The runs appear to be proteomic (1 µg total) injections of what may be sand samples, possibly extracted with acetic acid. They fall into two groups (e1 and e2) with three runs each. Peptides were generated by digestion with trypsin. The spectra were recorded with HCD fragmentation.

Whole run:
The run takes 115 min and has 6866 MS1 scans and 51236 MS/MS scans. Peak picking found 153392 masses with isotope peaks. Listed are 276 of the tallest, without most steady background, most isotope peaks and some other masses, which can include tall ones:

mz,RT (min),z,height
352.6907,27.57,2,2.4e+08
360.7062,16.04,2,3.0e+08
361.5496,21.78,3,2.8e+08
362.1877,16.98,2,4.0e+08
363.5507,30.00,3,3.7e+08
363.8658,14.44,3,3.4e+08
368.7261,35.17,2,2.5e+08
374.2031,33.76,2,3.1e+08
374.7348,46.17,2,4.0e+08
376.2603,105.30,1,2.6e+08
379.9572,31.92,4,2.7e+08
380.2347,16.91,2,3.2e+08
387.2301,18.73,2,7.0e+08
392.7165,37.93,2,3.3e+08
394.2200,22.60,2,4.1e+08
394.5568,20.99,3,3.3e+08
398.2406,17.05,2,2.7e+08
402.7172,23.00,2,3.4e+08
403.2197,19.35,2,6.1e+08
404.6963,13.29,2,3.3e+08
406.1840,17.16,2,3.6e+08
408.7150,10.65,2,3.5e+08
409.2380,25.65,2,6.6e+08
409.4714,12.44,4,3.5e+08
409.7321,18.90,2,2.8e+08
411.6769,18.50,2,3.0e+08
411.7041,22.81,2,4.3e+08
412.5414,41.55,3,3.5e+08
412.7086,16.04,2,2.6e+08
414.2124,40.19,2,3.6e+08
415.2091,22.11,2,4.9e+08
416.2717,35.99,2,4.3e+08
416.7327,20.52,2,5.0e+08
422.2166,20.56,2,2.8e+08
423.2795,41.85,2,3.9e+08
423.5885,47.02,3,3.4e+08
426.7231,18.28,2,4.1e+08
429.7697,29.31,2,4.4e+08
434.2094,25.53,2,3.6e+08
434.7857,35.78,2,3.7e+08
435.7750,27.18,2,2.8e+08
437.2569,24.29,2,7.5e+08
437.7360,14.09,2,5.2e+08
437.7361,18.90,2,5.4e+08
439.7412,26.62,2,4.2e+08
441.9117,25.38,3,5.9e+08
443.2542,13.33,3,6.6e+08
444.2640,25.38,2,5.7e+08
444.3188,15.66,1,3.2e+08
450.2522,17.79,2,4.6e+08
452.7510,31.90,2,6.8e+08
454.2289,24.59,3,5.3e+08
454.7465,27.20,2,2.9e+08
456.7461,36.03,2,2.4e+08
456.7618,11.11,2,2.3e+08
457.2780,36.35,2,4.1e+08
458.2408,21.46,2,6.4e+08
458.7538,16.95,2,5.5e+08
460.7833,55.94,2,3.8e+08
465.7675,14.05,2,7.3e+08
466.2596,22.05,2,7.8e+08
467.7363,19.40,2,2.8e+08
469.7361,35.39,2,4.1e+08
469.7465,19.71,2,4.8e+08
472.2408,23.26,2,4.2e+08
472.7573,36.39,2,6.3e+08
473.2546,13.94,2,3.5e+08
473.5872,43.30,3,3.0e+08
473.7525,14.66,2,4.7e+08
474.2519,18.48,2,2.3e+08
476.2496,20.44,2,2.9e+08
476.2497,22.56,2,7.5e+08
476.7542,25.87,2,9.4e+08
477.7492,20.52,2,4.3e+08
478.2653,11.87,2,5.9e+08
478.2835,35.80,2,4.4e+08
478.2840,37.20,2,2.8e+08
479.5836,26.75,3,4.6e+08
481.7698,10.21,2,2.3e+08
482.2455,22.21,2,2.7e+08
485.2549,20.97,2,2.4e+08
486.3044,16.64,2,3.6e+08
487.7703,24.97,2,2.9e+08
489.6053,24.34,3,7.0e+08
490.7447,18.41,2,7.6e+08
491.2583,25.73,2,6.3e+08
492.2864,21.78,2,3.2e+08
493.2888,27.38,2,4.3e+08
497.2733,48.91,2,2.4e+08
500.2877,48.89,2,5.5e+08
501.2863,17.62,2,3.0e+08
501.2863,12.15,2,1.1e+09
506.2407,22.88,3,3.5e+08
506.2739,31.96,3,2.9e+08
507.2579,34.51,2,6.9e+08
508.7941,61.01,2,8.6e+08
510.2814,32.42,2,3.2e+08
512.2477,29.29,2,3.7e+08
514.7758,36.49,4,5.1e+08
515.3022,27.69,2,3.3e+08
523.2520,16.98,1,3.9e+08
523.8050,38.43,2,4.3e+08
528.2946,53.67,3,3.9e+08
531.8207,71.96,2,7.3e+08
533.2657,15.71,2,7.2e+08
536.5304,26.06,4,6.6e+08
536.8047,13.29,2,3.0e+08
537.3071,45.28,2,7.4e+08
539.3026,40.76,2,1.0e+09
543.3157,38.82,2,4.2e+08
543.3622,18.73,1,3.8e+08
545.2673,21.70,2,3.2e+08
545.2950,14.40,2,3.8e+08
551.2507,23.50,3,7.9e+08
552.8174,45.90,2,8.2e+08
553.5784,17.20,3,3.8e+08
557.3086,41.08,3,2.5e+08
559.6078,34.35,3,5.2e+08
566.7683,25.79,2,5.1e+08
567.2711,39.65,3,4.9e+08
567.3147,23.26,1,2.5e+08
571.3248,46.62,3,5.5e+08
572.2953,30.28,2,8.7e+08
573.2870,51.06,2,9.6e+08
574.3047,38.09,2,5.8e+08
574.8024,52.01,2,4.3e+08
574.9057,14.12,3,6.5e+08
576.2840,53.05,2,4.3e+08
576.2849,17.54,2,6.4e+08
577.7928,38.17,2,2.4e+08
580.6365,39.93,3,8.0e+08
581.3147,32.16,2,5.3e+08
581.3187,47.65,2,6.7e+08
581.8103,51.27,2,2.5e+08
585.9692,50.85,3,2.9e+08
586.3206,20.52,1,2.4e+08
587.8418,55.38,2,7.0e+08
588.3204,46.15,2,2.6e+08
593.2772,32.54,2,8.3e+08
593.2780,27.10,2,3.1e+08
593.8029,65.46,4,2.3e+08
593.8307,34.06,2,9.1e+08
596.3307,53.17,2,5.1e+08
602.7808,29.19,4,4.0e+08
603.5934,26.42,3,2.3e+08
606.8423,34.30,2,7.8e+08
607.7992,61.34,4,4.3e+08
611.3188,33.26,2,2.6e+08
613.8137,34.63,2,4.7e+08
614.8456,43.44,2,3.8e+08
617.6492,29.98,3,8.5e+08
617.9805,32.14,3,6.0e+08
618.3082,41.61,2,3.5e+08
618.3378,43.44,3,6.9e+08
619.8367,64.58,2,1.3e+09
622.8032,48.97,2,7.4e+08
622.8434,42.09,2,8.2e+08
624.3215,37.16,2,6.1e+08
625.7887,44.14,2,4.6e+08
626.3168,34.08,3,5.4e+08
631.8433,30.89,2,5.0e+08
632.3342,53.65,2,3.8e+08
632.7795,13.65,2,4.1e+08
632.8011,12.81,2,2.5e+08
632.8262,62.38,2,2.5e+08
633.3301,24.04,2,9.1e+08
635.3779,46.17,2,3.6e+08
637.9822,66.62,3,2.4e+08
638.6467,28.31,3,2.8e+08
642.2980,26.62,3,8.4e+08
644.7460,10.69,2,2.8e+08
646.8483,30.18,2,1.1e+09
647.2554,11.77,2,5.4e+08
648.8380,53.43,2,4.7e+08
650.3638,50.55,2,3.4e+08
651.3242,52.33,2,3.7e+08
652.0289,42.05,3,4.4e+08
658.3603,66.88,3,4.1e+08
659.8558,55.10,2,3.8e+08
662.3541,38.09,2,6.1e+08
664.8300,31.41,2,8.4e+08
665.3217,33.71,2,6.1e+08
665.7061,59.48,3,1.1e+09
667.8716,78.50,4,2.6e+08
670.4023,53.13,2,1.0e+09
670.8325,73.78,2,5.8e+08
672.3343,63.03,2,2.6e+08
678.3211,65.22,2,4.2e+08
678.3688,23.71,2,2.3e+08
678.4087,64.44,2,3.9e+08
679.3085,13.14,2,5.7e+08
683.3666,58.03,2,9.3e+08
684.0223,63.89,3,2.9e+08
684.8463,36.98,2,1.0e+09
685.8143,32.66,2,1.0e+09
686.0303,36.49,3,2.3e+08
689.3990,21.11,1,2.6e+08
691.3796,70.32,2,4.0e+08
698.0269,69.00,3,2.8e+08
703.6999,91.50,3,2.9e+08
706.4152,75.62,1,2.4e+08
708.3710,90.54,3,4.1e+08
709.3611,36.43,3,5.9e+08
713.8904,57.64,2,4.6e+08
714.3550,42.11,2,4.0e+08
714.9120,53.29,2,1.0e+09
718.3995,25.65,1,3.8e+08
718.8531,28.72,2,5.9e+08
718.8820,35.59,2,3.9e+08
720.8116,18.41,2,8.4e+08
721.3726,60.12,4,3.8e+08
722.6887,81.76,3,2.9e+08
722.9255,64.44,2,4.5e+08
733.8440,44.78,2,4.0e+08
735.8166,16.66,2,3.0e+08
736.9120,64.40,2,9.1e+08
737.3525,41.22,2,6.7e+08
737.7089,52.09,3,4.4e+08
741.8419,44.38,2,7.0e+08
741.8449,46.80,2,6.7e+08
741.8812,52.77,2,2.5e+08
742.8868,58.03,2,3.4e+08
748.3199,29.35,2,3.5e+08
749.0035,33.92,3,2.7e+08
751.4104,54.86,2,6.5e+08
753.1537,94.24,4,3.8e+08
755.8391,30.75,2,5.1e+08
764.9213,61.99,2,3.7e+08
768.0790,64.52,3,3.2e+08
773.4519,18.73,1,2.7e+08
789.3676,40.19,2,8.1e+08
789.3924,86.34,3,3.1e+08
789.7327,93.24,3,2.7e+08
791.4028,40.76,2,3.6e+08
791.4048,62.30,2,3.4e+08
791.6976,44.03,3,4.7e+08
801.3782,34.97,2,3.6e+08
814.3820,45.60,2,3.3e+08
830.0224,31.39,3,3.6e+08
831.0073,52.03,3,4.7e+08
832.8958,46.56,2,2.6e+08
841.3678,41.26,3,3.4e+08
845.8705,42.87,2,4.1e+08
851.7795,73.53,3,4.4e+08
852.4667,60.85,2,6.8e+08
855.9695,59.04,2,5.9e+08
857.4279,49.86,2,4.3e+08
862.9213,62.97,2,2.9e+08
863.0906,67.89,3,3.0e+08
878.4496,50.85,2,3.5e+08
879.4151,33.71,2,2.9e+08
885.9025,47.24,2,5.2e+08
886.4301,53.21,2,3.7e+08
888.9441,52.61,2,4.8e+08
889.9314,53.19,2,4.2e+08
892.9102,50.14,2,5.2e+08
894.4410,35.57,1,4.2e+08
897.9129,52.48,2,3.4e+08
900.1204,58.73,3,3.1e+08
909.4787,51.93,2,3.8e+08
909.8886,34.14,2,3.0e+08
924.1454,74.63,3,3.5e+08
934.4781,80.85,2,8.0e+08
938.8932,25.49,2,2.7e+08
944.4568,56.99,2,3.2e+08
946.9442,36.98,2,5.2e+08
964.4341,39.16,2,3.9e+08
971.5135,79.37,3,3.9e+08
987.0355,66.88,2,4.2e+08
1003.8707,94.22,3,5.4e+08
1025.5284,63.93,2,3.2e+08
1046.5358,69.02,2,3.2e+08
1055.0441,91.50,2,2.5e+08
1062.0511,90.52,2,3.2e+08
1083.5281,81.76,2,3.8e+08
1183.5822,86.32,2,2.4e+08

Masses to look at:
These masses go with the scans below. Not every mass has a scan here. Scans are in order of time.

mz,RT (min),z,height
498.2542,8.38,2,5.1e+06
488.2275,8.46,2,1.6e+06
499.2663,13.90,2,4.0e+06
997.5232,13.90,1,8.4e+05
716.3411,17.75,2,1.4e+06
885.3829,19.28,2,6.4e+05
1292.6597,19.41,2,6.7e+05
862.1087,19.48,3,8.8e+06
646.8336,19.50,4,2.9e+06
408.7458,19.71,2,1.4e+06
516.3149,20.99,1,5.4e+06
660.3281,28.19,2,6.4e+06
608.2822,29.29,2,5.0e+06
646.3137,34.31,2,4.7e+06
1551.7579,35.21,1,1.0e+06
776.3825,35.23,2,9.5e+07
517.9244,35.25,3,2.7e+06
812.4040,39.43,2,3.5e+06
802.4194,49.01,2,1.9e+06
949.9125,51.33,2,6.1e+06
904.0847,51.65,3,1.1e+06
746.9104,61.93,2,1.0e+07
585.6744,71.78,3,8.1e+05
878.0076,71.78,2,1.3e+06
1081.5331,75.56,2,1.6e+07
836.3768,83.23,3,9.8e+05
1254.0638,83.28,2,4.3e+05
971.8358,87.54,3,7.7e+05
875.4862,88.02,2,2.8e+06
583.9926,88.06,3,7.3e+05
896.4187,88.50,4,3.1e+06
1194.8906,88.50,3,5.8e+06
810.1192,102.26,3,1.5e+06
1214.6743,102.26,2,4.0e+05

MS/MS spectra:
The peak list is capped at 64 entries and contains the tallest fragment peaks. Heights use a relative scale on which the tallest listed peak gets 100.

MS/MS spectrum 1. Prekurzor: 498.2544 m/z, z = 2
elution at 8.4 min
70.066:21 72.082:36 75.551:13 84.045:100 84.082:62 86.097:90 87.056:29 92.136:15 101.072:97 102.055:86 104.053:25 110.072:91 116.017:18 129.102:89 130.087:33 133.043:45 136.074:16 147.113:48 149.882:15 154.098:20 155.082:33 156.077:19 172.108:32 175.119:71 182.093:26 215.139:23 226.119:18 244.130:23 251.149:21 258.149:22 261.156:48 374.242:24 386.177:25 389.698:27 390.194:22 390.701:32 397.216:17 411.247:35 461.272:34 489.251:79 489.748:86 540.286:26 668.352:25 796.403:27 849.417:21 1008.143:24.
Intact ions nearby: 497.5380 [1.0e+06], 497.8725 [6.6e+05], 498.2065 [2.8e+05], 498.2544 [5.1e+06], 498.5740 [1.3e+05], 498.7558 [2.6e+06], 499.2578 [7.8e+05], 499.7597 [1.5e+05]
Leading candidate: unknown

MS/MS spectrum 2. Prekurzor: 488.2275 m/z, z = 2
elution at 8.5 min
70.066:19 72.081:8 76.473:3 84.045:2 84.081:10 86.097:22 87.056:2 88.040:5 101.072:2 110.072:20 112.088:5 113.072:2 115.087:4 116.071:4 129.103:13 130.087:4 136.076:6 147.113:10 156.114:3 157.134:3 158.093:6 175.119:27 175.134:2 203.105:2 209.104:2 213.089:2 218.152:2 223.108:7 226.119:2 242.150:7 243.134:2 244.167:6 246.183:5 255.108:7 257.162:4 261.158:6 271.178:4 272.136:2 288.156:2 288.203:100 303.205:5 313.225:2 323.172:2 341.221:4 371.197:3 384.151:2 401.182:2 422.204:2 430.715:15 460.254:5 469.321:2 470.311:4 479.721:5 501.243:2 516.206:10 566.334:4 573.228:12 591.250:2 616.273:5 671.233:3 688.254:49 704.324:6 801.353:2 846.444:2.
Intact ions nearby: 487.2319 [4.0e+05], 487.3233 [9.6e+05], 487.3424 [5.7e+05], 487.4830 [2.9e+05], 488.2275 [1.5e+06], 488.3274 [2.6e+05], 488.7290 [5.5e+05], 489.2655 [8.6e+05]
Leading candidate: DREDGDLR [99%]
Ion assignments: {"84.05": "immonium E-H2O", "86.10": "immonium L/I", "88.04": "a1", "112.09": "immonium R-NH3", "158.09": "y1-NH3", "175.12": "y1", "255.11": "b2-NH3", "271.18": "y2-NH3", "272.14": "b2", "288.20": "y2", "384.15": "b3-NH3", "401.18": "b3", "422.20": "y7-NH3²⁺", "430.72": "y7²⁺", "460.25": "y4", "479.72": "prec-NH3²⁺", "516.21": "b4", "573.23": "b5", "671.23": "b6-NH3", "688.25": "b6", "704.32": "y6"}

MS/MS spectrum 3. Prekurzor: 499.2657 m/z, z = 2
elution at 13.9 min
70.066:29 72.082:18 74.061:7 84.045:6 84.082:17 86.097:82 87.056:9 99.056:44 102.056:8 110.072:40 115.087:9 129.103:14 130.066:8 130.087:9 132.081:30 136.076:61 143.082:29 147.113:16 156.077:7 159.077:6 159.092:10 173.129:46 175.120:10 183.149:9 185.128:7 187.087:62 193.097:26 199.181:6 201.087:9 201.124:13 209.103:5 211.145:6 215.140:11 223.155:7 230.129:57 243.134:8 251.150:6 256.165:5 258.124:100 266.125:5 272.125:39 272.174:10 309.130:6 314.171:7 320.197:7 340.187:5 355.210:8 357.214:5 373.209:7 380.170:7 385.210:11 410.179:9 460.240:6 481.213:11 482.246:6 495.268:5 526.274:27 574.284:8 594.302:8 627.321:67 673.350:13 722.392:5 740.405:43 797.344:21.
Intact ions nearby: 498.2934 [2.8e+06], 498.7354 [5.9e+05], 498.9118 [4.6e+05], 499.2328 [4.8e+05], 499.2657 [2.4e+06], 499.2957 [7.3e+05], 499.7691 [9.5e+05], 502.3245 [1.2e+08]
Leading candidate: AWITGGGHAK [99%]
Ion assignments: {"74.06": "immonium T", "84.08": "immonium K-NH3", "86.10": "immonium L/I", "110.07": "immonium H", "129.10": "y1-H2O", "130.09": "y1-NH3", "147.11": "y1", "159.09": "immonium W", "201.12": "y2-NH3", "230.13": "a2", "258.12": "b2", "266.13": "int GHA", "309.13": "int GGGH", "355.21": "y3", "526.27": "y6", "627.32": "y7", "722.39": "y8-H2O", "740.41": "y8"}

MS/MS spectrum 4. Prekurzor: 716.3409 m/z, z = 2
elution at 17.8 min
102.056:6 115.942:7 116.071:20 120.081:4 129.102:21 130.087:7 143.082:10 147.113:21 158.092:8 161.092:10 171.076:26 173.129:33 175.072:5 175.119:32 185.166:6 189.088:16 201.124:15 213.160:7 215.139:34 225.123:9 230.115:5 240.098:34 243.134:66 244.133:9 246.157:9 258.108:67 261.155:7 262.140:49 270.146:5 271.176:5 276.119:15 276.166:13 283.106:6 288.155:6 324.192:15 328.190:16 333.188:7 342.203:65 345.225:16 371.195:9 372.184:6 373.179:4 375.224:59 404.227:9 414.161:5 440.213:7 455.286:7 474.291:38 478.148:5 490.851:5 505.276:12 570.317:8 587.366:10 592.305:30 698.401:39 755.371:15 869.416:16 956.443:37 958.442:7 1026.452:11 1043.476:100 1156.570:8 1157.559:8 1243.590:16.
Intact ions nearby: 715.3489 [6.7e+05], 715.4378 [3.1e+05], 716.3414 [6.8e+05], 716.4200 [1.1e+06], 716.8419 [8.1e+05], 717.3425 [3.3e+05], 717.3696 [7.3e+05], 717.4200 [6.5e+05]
Leading candidate: STSISSNYSTASAR [99%]
Ion assignments: {"158.09": "y1-NH3", "161.09": "a2", "171.08": "b2-H2O", "175.12": "y1", "189.09": "b2", "230.12": "int ASA", "246.16": "y2", "258.11": "b3-H2O", "270.15": "int SIS-H2O", "276.12": "b3", "288.16": "int SIS", "333.19": "y3", "371.20": "b4-H2O", "404.23": "y4", "505.28": "y5", "592.31": "y6", "755.37": "y7", "869.42": "y8", "956.44": "y9", "1026.45": "y10-NH3", "1043.48": "y10", "1156.57": "y11", "1243.59": "y12"}

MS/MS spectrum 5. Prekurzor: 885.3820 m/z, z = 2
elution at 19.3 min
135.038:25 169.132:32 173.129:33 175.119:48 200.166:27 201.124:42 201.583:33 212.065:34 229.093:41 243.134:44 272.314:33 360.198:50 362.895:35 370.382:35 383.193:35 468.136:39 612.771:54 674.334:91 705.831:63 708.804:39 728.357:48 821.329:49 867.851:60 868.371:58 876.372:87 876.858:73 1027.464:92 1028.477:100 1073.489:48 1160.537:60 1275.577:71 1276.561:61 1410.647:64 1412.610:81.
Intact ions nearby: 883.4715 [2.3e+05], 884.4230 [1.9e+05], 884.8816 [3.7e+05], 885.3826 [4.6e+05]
Leading candidate: NNQHDSHFDQWGQR isolated at M+1 [98%]
Ion assignments: {"175.12": "y1", "212.07": "b2-NH3", "229.09": "b2", "360.20": "y3", "674.33": "y5", "876.37": "prec-NH3²⁺", "1073.49": "y8", "1160.54": "y9", "1412.61": "y11"}

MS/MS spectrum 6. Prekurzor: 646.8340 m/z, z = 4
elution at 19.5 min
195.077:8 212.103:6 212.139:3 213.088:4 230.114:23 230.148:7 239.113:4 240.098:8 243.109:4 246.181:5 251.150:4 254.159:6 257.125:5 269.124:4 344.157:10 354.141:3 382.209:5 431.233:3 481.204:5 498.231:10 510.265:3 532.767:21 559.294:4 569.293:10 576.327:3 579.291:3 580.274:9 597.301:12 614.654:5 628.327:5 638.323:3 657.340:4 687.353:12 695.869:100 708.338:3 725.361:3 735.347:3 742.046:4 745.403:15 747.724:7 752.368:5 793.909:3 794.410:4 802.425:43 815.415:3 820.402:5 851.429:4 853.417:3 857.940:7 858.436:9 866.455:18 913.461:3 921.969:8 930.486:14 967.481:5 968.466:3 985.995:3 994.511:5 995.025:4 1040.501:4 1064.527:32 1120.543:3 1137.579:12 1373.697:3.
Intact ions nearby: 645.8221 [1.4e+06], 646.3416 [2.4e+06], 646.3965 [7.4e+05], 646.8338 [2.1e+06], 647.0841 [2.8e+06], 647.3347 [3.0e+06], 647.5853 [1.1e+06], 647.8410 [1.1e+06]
Leading candidate: TQNPGVQQQNVPRPPQQQQQQR [99%]
Ion assignments: {"212.10": "b2-H2O", "213.09": "b2-NH3", "230.11": "b2", "243.11": "int QN", "254.16": "int PR", "257.13": "int QQ", "269.12": "int NPG", "344.16": "b3", "382.21": "int PGVQ", "431.23": "y3", "481.20": "b5-NH3", "498.23": "b5", "510.27": "int PGVQQ", "559.29": "y4", "569.29": "y9²⁺", "576.33": "int PRPPQ", "579.29": "b6-H2O", "580.27": "b6-NH3", "597.30": "b6", "638.32": "int PGVQQQ", "687.35": "y5", "695.87": "y11²⁺", "708.34": "b7-NH3", "725.36": "b7", "745.40": "y12²⁺", "747.72": "y19³⁺", "793.91": "y13-NH3²⁺", "794.41": "y13-NH3²⁺ iso1", "802.43": "y13²⁺", "815.42": "y6", "853.42": "b8", "857.94": "y14-NH3²⁺", "858.44": "y14-NH3²⁺ iso1", "866.46": "y14²⁺", "921.97": "y15-NH3²⁺", "930.49": "y15²⁺", "986.00": "y16-NH3²⁺", "994.51": "y16²⁺", "1120.54": "y9-NH3", "1137.58": "y9", "1373.70": "y11-NH3"}

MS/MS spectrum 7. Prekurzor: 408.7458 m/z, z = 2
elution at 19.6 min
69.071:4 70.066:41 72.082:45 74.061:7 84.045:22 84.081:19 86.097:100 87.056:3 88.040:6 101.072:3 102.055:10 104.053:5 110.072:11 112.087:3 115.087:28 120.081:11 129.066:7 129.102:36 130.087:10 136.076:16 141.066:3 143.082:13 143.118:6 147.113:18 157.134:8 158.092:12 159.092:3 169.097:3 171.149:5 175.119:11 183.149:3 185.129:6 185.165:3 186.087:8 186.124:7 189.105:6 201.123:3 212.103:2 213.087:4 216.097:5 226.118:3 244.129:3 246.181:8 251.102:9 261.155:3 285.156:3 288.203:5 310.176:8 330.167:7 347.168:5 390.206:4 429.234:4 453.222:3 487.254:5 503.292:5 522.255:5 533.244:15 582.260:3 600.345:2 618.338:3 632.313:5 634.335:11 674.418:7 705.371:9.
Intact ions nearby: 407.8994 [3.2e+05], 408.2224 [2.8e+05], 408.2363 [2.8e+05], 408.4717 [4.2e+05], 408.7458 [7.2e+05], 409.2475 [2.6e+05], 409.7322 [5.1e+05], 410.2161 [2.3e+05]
Leading candidate: AATDLVVK [95%]
Ion assignments: {"72.08": "immonium V", "74.06": "immonium T", "84.08": "immonium K-NH3", "86.10": "immonium L/I", "88.04": "immonium D", "115.09": "a2", "129.10": "y1-H2O", "130.09": "y1-NH3", "143.08": "b2", "147.11": "y1", "226.12": "b3-H2O", "244.13": "b3", "246.18": "y2", "330.17": "int TDL", "429.23": "int TDLV"}

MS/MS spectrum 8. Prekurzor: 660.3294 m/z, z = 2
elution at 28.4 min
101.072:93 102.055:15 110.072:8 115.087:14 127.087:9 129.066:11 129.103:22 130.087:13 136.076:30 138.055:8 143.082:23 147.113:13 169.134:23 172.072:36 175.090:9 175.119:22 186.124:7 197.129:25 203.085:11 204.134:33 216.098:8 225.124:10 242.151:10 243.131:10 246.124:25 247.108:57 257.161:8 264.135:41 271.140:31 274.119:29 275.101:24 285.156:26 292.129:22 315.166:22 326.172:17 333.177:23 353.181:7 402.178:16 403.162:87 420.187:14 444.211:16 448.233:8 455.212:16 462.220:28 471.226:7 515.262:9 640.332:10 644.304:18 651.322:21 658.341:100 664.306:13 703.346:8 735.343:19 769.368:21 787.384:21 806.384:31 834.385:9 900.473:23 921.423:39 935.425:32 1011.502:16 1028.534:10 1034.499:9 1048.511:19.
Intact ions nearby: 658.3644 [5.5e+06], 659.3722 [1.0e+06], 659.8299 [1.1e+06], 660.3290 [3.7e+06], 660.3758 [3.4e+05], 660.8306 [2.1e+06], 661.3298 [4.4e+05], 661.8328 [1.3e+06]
Leading candidate: QYQLEPVEEGK [99%]
Ion assignments: {"101.07": "a1", "102.06": "immonium E", "129.10": "y1-H2O", "130.09": "y1-NH3", "136.08": "immonium Y", "147.11": "y1", "169.13": "int PV-CO", "186.12": "y2-H2O", "197.13": "int PV", "204.13": "y2", "242.15": "int QL", "264.14": "a2", "274.12": "b2-H2O", "275.10": "b2-NH3", "292.13": "b2", "315.17": "y3-H2O", "326.17": "int EPV", "333.18": "y3", "402.18": "b3-H2O", "403.16": "b3-NH3", "420.19": "b3", "444.21": "y4-H2O", "455.21": "int EPVE", "462.22": "y4", "515.26": "b4-H2O", "640.33": "y6-H2O", "644.30": "b5-H2O", "651.32": "prec-H2O²⁺", "658.34": "y6", "769.37": "y7-H2O", "787.38": "y7", "900.47": "y8", "1011.50": "y9-NH3", "1028.53": "y9"}
Another precursor seems to contribute: AAQLEAASEAAMR/2 at m/z 659.83, with b2 143.08, y1 175.12, b3 271.14, y4 448.23, y6 664.31, y7 735.34, y8 806.38, y9 935.43, y10 1048.51

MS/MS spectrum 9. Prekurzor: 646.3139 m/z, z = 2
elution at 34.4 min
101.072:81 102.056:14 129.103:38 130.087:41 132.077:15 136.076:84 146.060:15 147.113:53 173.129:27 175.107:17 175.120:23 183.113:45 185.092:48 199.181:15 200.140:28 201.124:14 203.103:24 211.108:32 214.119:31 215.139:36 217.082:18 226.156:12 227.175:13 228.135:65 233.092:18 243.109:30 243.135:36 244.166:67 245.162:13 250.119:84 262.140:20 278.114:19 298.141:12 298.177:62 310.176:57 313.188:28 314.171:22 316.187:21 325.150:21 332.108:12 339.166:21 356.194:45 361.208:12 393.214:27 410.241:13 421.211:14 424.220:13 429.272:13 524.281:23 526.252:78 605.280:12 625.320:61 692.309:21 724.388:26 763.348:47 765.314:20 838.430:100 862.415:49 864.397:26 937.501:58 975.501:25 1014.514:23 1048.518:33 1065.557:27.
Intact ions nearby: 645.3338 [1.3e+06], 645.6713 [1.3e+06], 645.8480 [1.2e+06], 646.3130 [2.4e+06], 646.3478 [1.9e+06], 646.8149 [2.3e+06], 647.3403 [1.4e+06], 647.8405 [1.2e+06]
Leading candidate: NYGQEDIDIPK [90%]
Ion assignments: {"101.07": "immonium Q", "102.06": "immonium E", "129.10": "y1-H2O", "130.09": "y1-NH3", "136.08": "immonium Y", "147.11": "y1", "226.16": "y2-H2O", "244.17": "y2", "250.12": "a2", "278.11": "b2", "1014.51": "y9"}
Another precursor seems to contribute: TTLLVASEDVDK/2 at m/z 645.85, with b2 203.10, y2 262.14, b3 316.19, y3 361.21, b4 429.27, y5 605.28, y6 692.31, y7 763.35, y8 862.42, y9 975.50

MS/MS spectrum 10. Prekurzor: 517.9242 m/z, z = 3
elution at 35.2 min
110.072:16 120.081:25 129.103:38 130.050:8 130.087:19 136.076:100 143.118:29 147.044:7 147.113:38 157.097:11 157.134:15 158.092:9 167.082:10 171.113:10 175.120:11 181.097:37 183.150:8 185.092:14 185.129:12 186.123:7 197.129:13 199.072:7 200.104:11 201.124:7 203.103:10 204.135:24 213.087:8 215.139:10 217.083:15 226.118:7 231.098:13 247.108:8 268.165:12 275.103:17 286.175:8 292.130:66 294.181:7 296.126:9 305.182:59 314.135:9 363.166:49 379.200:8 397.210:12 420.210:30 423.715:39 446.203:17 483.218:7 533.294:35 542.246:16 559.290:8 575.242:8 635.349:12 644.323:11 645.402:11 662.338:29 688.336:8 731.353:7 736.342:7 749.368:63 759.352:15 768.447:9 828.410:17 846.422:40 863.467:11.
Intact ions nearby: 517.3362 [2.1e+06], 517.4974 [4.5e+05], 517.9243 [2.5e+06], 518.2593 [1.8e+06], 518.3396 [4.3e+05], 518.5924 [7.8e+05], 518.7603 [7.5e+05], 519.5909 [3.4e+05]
Leading candidate: YQALTEPSELDTGK [99%]
Ion assignments: {"129.10": "y1-H2O", "130.09": "y1-NH3", "136.08": "immonium Y", "147.11": "y1", "157.10": "int PS-CO", "157.13": "int AL-CO", "167.08": "int PS-H2O", "185.09": "int PS", "185.13": "int AL", "186.12": "y2-H2O", "197.13": "int LT-H2O", "199.07": "int SE-H2O", "200.10": "int QA", "203.10": "int TE-CO", "204.14": "y2", "213.09": "int TE-H2O", "215.14": "int LT", "217.08": "int SE", "231.10": "int TE", "268.17": "int ALT-H2O", "275.10": "b2-NH3", "286.18": "int ALT", "292.13": "b2", "296.13": "int EPS-H2O", "305.18": "y3", "314.14": "int EPS", "363.17": "b3", "420.21": "y4", "423.72": "y8²⁺", "533.29": "y5", "542.25": "int PSELD", "559.29": "b5-H2O", "644.32": "y6-H2O", "662.34": "y6", "688.34": "b6-H2O", "731.35": "y7-H2O", "749.37": "y7", "828.41": "y8-H2O", "846.42": "y8"}

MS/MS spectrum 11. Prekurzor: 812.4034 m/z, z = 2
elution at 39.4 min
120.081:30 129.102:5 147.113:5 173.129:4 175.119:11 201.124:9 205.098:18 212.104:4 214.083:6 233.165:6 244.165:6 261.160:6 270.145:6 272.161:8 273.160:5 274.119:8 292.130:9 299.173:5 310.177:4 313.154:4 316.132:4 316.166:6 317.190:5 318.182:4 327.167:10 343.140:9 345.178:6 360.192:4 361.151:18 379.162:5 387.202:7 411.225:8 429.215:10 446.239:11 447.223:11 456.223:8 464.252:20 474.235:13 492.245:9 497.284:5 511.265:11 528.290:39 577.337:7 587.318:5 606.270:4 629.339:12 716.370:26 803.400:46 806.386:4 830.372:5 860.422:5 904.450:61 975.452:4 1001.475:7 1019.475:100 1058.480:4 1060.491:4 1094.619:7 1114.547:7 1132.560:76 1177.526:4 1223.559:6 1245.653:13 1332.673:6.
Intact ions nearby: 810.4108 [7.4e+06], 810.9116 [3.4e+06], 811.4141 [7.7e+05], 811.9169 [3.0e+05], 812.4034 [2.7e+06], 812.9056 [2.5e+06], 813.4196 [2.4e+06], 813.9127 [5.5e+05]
Leading candidate: FGSSLLDTSSTPNAAR [99%]
Ion assignments: {"120.08": "immonium F", "173.13": "int SL-CO", "175.12": "y1", "201.12": "int SL", "205.10": "b2", "212.10": "int PN", "274.12": "b3-H2O", "292.13": "b3", "317.19": "y3", "345.18": "int GSSL", "361.15": "b4-H2O", "379.16": "b4", "464.25": "a5", "474.24": "b5-H2O", "492.25": "b5", "511.27": "y5-NH3", "528.29": "y5", "587.32": "b6-H2O", "629.34": "y6", "716.37": "y7", "803.40": "y8", "904.45": "y9", "1001.48": "y10-H2O", "1019.48": "y10", "1114.55": "y11-H2O", "1132.56": "y11", "1245.65": "y12", "1332.67": "y13"}

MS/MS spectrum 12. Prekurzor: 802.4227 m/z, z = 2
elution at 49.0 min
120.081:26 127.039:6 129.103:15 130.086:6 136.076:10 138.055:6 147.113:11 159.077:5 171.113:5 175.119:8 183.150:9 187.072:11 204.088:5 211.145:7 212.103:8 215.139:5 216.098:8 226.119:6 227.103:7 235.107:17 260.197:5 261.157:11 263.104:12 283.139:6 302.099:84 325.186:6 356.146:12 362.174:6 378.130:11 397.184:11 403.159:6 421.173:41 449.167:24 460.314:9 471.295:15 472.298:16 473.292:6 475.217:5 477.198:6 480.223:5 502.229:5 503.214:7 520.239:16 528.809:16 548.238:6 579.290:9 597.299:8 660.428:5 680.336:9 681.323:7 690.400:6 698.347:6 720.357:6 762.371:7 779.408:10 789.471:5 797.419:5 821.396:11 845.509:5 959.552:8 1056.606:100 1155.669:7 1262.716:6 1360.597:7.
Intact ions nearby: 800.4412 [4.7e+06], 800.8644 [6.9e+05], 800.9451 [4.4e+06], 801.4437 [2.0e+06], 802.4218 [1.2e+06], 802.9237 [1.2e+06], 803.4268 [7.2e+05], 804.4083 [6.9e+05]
Leading candidate: ADDFVPNANTVTVLK [99%]
Ion assignments: {"120.08": "immonium F", "129.10": "y1-H2O", "130.09": "y1-NH3", "147.11": "y1", "159.08": "a2", "187.07": "b2", "212.10": "int PN", "216.10": "int NT", "235.11": "int DF-CO", "260.20": "y2", "263.10": "int DF", "283.14": "int PNA", "302.10": "b3", "362.17": "int DFV", "378.13": "int DDF", "397.18": "int PNAN", "421.17": "a4", "449.17": "b4", "460.31": "y4", "477.20": "int DDFV", "520.24": "a5", "528.81": "y10²⁺", "548.24": "b5", "597.30": "int PNANTV", "660.43": "y6", "845.51": "y8", "959.55": "y9", "1056.61": "y10", "1155.67": "y11"}

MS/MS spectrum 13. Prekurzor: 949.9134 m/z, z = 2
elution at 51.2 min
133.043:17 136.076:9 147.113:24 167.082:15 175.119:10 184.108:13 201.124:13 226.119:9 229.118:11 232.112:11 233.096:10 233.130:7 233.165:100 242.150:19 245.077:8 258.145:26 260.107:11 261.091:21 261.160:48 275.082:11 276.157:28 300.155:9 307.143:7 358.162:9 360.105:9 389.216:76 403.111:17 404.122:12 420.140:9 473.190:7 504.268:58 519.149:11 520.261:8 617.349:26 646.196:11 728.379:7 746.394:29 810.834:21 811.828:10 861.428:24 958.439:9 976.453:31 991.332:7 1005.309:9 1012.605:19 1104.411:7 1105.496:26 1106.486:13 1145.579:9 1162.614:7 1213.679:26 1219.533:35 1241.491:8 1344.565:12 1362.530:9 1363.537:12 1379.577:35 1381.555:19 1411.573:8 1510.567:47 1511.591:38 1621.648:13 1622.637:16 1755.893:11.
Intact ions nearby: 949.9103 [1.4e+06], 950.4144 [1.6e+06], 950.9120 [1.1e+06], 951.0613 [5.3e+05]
Leading candidate: FLQMC[+57.0215]NEDDEIDLEK [99%]
Ion assignments: {"133.04": "immonium C(cam)", "147.11": "y1", "201.12": "int ID-CO", "229.12": "int ID", "232.11": "int QM-CO", "233.17": "a2", "242.15": "int LQ", "245.08": "int ED", "258.15": "y2-H2O", "260.11": "int QM", "261.16": "b2", "275.08": "int C[+57.0215]N", "276.16": "y2", "358.16": "int DEI", "360.11": "int EDD", "389.22": "b3", "404.12": "int C[+57.0215]NE", "420.14": "int QMC[+57.0215]", "473.19": "int DDEI", "504.27": "y4", "519.15": "int C[+57.0215]NED", "520.26": "b4", "617.35": "y5", "728.38": "y6-H2O", "746.39": "y6", "810.83": "y13-H2O²⁺", "861.43": "y7", "958.44": "y8-H2O", "976.45": "y8", "1105.50": "y9", "1219.53": "y10", "1362.53": "y11-NH3", "1363.54": "y11-NH3 iso1", "1379.58": "y11", "1510.57": "b12", "1621.65": "y13-NH3"}

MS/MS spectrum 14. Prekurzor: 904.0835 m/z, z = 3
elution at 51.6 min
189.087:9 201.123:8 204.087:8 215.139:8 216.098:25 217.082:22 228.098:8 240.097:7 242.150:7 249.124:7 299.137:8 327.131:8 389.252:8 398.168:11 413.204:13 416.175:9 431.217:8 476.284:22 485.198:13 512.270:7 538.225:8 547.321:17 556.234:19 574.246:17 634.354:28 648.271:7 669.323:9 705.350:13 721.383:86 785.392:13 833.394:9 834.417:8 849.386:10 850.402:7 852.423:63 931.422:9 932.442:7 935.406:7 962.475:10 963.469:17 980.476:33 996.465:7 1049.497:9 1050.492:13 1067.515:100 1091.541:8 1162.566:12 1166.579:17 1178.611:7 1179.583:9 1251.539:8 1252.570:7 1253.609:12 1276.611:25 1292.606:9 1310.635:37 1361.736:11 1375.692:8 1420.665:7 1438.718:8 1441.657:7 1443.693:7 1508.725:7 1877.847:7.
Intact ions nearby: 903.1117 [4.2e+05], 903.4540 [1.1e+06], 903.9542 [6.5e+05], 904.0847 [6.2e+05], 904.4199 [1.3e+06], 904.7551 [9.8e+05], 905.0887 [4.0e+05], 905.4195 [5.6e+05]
Leading candidate: STSSASALQYGSEMGSVSQMSSASTLR [99%]
Ion assignments: {"189.09": "b2", "215.14": "int TL", "216.10": "int SQ", "217.08": "int SE", "242.15": "int LQ", "389.25": "y3", "416.18": "b5-H2O", "476.28": "y4", "547.32": "y5", "574.25": "b7-H2O", "634.35": "y6", "705.35": "b8", "721.38": "y7", "833.39": "b9", "834.42": "y8-H2O", "849.39": "y17-NH3²⁺", "852.42": "y8", "962.48": "y9-H2O", "963.47": "y9-NH3", "980.48": "y9", "996.47": "b10", "1049.50": "y10-H2O", "1050.49": "y10-NH3", "1067.52": "y10", "1166.58": "y11", "1251.54": "b13-H2O", "1252.57": "y25-H2O²⁺", "1253.61": "y12", "1292.61": "y13-H2O", "1310.64": "y13", "1441.66": "y14", "1877.85": "y18"}

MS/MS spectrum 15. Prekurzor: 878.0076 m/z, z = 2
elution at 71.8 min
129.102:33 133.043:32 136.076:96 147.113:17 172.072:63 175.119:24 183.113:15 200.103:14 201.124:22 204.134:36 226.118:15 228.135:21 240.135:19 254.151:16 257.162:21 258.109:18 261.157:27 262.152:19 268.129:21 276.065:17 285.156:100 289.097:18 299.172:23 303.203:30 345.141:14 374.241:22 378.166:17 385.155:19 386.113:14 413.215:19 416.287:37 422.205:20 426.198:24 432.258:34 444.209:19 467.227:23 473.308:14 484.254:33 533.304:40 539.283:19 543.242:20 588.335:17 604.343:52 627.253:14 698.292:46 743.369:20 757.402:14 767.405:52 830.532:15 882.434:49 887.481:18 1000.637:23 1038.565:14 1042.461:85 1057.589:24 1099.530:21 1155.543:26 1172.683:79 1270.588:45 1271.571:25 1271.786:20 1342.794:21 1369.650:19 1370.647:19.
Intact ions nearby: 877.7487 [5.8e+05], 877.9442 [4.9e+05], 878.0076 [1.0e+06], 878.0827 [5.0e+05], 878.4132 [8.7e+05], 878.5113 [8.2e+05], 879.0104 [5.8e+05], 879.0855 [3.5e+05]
Leading candidate: NGIQAVGDGLTSLIIVGK [99%]
Ion assignments: {"129.10": "y1-H2O", "147.11": "y1", "172.07": "b2", "204.13": "y2", "228.14": "int AVG", "257.16": "a3", "268.13": "b3-NH3", "285.16": "b3", "299.17": "int GIQ", "303.20": "y3", "413.22": "b4", "416.29": "y4", "467.23": "b5-NH3", "484.25": "b5", "830.53": "y8", "1000.64": "y10", "1172.68": "y12", "1342.79": "y14"}
Another precursor seems to contribute: ISAEGVGEVQEYVDIC[+57.0215]DYATGLSR/3 at m/z 877.75, with y1 175.12, b2 201.12, y2 262.15, y4 432.26, y5 533.30, y6 604.34, y7 767.41, y8 882.43, y9 1042.46, b11 1099.53, y10 1155.54, y12 1369.65

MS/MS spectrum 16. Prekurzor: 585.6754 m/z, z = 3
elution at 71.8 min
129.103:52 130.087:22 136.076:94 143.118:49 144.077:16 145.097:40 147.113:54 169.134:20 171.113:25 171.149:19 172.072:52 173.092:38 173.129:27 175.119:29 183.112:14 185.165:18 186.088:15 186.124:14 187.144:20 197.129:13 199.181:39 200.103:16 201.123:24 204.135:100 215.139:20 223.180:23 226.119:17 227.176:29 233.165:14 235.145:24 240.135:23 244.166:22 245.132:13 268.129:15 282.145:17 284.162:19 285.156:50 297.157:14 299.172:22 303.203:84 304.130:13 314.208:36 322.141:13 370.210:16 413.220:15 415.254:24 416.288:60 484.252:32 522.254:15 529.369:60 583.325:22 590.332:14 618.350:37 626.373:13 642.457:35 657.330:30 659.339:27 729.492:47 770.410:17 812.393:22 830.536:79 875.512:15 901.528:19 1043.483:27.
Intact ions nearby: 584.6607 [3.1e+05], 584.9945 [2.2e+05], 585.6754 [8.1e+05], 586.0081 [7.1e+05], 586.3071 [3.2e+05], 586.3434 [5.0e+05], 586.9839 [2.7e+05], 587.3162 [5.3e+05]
Same neutral mass as scan 15, in a different charge state and at about the same time. Recurring here: scan 15's b2, b3, b5, y1, y2, y3, y4 and y8.
Leading candidate: NGIQAVGDGLTSLIIVGK [99%]
Ion assignments: {"129.10": "y1-H2O", "130.09": "y1-NH3", "143.12": "int GI-CO", "144.08": "a2", "147.11": "y1", "171.11": "int GI", "172.07": "b2", "173.13": "int SL-CO", "183.11": "int SL-H2O", "186.12": "y2-H2O", "187.14": "int LT-CO", "197.13": "int LT-H2O", "199.18": "int LI-CO", "200.10": "int QA", "201.12": "int SL", "204.14": "y2", "215.14": "int LT", "227.18": "int LI", "268.13": "b3-NH3", "285.16": "b3", "299.17": "int GIQ", "303.20": "y3", "314.21": "int SLI", "370.21": "int GIQA", "415.25": "int LTSL", "416.29": "y4", "484.25": "b5", "529.37": "y5", "583.33": "b6", "642.46": "y6", "729.49": "y7", "812.39": "b9", "830.54": "y8"}

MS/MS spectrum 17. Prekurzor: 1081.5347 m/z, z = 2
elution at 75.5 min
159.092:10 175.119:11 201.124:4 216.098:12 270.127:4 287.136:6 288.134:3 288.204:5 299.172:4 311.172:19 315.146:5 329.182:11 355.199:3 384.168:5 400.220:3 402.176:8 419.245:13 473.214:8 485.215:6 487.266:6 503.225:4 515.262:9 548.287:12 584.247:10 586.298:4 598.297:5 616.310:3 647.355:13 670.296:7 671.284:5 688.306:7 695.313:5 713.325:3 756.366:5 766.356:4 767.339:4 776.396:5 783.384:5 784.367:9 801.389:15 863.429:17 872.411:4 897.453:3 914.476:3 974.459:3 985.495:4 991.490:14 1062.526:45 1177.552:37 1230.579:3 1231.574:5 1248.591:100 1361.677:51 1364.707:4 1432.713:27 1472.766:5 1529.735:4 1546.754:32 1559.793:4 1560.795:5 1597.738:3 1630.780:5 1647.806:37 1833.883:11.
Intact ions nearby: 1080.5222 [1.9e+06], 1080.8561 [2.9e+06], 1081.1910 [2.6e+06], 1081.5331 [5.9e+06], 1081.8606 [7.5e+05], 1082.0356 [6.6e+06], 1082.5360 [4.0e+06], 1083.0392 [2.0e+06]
Leading candidate: ISQWTNAIADAQSEVEMLR [99%]
Ion assignments: {"159.09": "immonium W", "175.12": "y1", "201.12": "b2", "216.10": "int SQ", "270.13": "int WT-H2O", "287.14": "int TNA", "288.13": "int WT", "288.20": "y2", "299.17": "int NAI", "311.17": "b3-H2O", "315.15": "int QW", "329.18": "b3", "384.17": "int SQW-H2O", "400.22": "int TNAI", "402.18": "int SQW", "419.25": "y3", "473.21": "int WTNA", "487.27": "a4", "503.23": "int SQWT", "515.26": "b4", "548.29": "y4", "598.30": "b5-H2O", "616.31": "b5", "647.36": "y5", "713.33": "b6-NH3", "776.40": "y6", "783.38": "b7-H2O", "784.37": "b7-NH3", "801.39": "b7", "863.43": "y7", "897.45": "b8-NH3", "914.48": "b8", "974.46": "y8-NH3", "991.49": "y8", "1062.53": "y9", "1177.55": "y10", "1230.58": "y11-H2O", "1231.57": "y11-NH3", "1248.59": "y11", "1361.68": "y12", "1432.71": "y13", "1529.74": "y14-NH3", "1546.75": "y14", "1597.74": "b15-NH3", "1630.78": "y15-NH3", "1647.81": "y15", "1833.88": "y16"}

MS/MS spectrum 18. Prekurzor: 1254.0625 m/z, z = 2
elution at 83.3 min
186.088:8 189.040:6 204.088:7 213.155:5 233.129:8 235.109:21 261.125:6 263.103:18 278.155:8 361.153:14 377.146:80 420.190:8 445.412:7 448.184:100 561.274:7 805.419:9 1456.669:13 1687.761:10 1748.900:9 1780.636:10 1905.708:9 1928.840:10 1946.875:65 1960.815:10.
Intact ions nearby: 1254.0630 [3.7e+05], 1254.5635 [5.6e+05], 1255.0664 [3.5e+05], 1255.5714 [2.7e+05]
Leading candidate: DFNAIPYTETEEYEALLDDMK [90%]
Ion assignments: {"186.09": "int NA", "235.11": "a2", "261.13": "y2-NH3", "263.10": "b2", "278.16": "y2", "377.15": "b3", "420.19": "a4", "448.18": "b4", "561.27": "b5", "805.42": "y7", "1456.67": "y12", "1928.84": "y16-H2O", "1946.88": "y16"}

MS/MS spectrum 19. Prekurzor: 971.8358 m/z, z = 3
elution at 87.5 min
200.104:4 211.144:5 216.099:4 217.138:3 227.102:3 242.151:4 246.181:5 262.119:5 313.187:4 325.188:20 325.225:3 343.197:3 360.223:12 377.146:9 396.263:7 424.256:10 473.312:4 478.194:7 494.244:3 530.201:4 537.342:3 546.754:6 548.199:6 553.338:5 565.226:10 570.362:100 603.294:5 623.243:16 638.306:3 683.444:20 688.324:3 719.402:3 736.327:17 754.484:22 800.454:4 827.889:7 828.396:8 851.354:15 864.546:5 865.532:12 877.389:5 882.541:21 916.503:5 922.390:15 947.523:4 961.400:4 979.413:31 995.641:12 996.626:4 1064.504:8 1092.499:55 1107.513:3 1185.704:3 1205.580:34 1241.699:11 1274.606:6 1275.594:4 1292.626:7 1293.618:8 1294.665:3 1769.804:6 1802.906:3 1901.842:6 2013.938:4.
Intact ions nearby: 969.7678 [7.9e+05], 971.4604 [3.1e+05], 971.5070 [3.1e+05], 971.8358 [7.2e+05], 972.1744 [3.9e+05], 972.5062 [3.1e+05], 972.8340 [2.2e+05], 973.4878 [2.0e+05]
Leading candidate: no reliable match

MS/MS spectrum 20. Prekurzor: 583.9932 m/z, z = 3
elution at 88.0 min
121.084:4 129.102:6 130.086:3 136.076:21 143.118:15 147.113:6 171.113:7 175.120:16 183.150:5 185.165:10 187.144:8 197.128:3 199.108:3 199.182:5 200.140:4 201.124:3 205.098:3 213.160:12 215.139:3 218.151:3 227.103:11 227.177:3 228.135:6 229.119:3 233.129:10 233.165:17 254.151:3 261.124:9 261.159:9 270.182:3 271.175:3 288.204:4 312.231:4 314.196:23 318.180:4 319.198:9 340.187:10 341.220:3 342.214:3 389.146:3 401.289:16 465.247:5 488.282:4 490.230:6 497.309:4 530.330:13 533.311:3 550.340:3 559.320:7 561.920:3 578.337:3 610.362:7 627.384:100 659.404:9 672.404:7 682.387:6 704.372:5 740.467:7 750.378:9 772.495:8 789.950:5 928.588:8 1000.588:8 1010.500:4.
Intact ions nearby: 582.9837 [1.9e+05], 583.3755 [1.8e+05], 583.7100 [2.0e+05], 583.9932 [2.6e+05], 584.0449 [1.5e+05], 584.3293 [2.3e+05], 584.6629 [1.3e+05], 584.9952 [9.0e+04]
Leading candidate: FLFGIGDPYIPELIR [99%]
Ion assignments: {"136.08": "immonium Y", "143.12": "int GI-CO", "171.11": "int GI", "175.12": "y1", "199.11": "int PE-CO", "199.18": "int LI-CO", "205.10": "int FG", "227.10": "int PE", "227.18": "int LI", "228.14": "int GIG", "233.13": "int PY-CO", "233.17": "a2", "261.12": "int PY", "261.16": "b2", "271.18": "y2-NH3", "288.20": "y2", "314.20": "y5²⁺", "318.18": "int LFG", "340.19": "int IPE", "401.29": "y3", "465.25": "b4", "530.33": "y4", "550.34": "a5", "578.34": "b5", "610.36": "y5-NH3", "627.38": "y5", "740.47": "y6", "750.38": "b7", "1000.59": "y8", "1010.50": "b9"}

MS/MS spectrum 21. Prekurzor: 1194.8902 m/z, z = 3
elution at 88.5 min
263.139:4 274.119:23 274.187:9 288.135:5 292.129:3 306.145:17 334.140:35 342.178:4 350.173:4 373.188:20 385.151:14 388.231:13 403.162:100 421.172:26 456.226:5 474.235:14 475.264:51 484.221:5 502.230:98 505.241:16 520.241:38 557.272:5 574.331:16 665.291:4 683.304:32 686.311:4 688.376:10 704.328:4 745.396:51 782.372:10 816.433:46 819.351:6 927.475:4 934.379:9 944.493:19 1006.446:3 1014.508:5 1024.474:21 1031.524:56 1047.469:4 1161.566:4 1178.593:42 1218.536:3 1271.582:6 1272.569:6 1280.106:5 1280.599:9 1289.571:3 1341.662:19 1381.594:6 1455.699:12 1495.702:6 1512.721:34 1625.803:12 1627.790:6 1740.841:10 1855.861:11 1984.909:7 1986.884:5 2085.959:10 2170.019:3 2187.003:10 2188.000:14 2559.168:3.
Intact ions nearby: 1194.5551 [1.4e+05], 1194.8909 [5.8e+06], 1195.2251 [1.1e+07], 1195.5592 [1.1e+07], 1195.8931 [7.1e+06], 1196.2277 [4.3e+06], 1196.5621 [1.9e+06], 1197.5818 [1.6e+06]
Leading candidate: [+42.0106]-SGFSVYVGNAPFQTTEDDLGNYFSQAGNVSNVR [99%]
Ion assignments: {"263.14": "int VY", "274.12": "int GFS-H2O", "274.19": "y2", "292.13": "int GFS", "306.15": "a3", "334.14": "b3", "342.18": "int VGNA", "350.17": "int SVY", "373.19": "int PFQ", "388.23": "y3", "403.16": "b4-H2O", "421.17": "b4", "474.24": "int PFQT", "475.26": "y4", "502.23": "b5-H2O", "520.24": "b5", "574.33": "y5", "665.29": "b6-H2O", "683.30": "b6", "688.38": "y6", "704.33": "int PFQTTE", "745.40": "y7", "782.37": "b7", "816.43": "y8", "944.49": "y9", "1024.47": "b10", "1031.52": "y10", "1161.57": "y11-NH3", "1178.59": "y11", "1271.58": "y23-NH3²⁺", "1341.66": "y12", "1455.70": "y13", "1495.70": "y14-NH3", "1512.72": "y14", "1625.80": "y15", "1740.84": "y16", "1855.86": "y17", "1984.91": "y18", "2085.96": "y19", "2187.00": "y20", "2188.00": "y20 iso1", "2559.17": "y23"}

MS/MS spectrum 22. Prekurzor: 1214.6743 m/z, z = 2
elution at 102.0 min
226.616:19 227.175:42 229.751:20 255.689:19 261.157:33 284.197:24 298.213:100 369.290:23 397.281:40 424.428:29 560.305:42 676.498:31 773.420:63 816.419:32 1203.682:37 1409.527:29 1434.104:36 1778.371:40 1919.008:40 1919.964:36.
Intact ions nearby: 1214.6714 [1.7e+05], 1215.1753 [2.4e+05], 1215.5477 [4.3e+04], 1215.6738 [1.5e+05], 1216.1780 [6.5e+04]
Leading candidate: ILAVIGDEDTVVGFLLGGVGELNK [90%]
Ion assignments: {"227.18": "b2", "261.16": "y2", "284.20": "int LAV", "298.21": "b3", "369.29": "a4", "397.28": "b4", "560.31": "y5", "773.42": "y8", "1203.68": "y12", "1919.01": "y19"}

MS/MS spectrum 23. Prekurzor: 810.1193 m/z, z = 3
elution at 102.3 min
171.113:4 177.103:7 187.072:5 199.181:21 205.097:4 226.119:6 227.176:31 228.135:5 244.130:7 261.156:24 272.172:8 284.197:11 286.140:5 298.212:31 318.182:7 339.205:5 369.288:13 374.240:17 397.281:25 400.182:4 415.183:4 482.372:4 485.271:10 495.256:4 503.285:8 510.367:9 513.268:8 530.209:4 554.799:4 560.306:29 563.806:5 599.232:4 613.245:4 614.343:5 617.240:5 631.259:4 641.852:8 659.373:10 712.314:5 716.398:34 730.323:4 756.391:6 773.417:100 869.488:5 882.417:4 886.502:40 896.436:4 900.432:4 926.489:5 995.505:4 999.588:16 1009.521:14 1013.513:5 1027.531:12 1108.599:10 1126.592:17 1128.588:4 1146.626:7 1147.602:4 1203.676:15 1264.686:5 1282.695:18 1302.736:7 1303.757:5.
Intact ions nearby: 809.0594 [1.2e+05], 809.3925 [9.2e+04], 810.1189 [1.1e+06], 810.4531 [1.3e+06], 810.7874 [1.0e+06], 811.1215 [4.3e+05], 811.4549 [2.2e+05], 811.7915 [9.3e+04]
The same neutral mass as scan 22, in a different charge state and at about the same time. The peaks in common include that scan's b2, b3, b4, y2, y5, y8 and y12.
Leading candidate: ILAVIGDEDTVVGFLLGGVGELNK [99%]
Ion assignments: {"171.11": "int AV", "177.10": "int GF-CO", "187.07": "int GE", "199.18": "a2", "205.10": "int GF", "227.18": "b2", "228.14": "int LN", "244.13": "y2-NH3", "261.16": "y2", "284.20": "int LAV", "286.14": "int IGD", "298.21": "b3", "318.18": "int GFL", "369.29": "a4", "374.24": "y3", "397.28": "b4", "415.18": "int IGDE", "482.37": "a5", "485.27": "y4-H2O", "503.29": "y4", "510.37": "b5", "560.31": "y5", "659.37": "y6", "716.40": "y7", "756.39": "y8-NH3", "773.42": "y8", "869.49": "y9-NH3", "886.50": "y9", "926.49": "b9", "999.59": "y10", "1009.52": "b10-H2O", "1027.53": "b10", "1108.60": "b11-H2O", "1126.59": "b11", "1203.68": "y12", "1264.69": "b13-H2O", "1282.70": "b13", "1302.74": "y13"}

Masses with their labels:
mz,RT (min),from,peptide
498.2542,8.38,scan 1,unlabelled
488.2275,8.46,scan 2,DREDGDLR
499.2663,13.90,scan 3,AWITGGGHAK
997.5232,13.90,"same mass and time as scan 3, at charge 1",AWITGGGHAK
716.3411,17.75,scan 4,STSISSNYSTASAR
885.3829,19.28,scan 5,NNQHDSHFDQWGQR isolated at M+1
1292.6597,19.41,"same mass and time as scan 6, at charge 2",TQNPGVQQQNVPRPPQQQQQQR
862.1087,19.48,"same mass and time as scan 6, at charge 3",TQNPGVQQQNVPRPPQQQQQQR
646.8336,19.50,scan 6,TQNPGVQQQNVPRPPQQQQQQR
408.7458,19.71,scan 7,AATDLVVK
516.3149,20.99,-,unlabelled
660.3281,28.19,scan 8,QYQLEPVEEGK
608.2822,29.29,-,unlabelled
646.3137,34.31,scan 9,NYGQEDIDIPK
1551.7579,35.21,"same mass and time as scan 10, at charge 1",YQALTEPSELDTGK
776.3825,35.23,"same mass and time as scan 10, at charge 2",YQALTEPSELDTGK
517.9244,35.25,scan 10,YQALTEPSELDTGK
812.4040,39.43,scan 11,FGSSLLDTSSTPNAAR
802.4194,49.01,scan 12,ADDFVPNANTVTVLK
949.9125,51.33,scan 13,FLQMC[+57.0215]NEDDEIDLEK
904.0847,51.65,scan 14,STSSASALQYGSEMGSVSQMSSASTLR
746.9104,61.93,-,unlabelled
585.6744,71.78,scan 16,NGIQAVGDGLTSLIIVGK
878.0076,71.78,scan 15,NGIQAVGDGLTSLIIVGK
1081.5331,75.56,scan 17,ISQWTNAIADAQSEVEMLR
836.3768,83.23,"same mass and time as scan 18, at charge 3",DFNAIPYTETEEYEALLDDMK
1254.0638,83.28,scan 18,DFNAIPYTETEEYEALLDDMK
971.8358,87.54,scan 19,unlabelled
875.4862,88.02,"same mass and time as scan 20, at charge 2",FLFGIGDPYIPELIR
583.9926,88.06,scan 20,FLFGIGDPYIPELIR
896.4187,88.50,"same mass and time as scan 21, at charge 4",[+42.0106]-SGFSVYVGNAPFQTTEDDLGNYFSQAGNVSNVR
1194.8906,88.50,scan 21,[+42.0106]-SGFSVYVGNAPFQTTEDDLGNYFSQAGNVSNVR
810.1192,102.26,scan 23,ILAVIGDEDTVVGFLLGGVGELNK
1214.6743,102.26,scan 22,ILAVIGDEDTVVGFLLGGVGELNK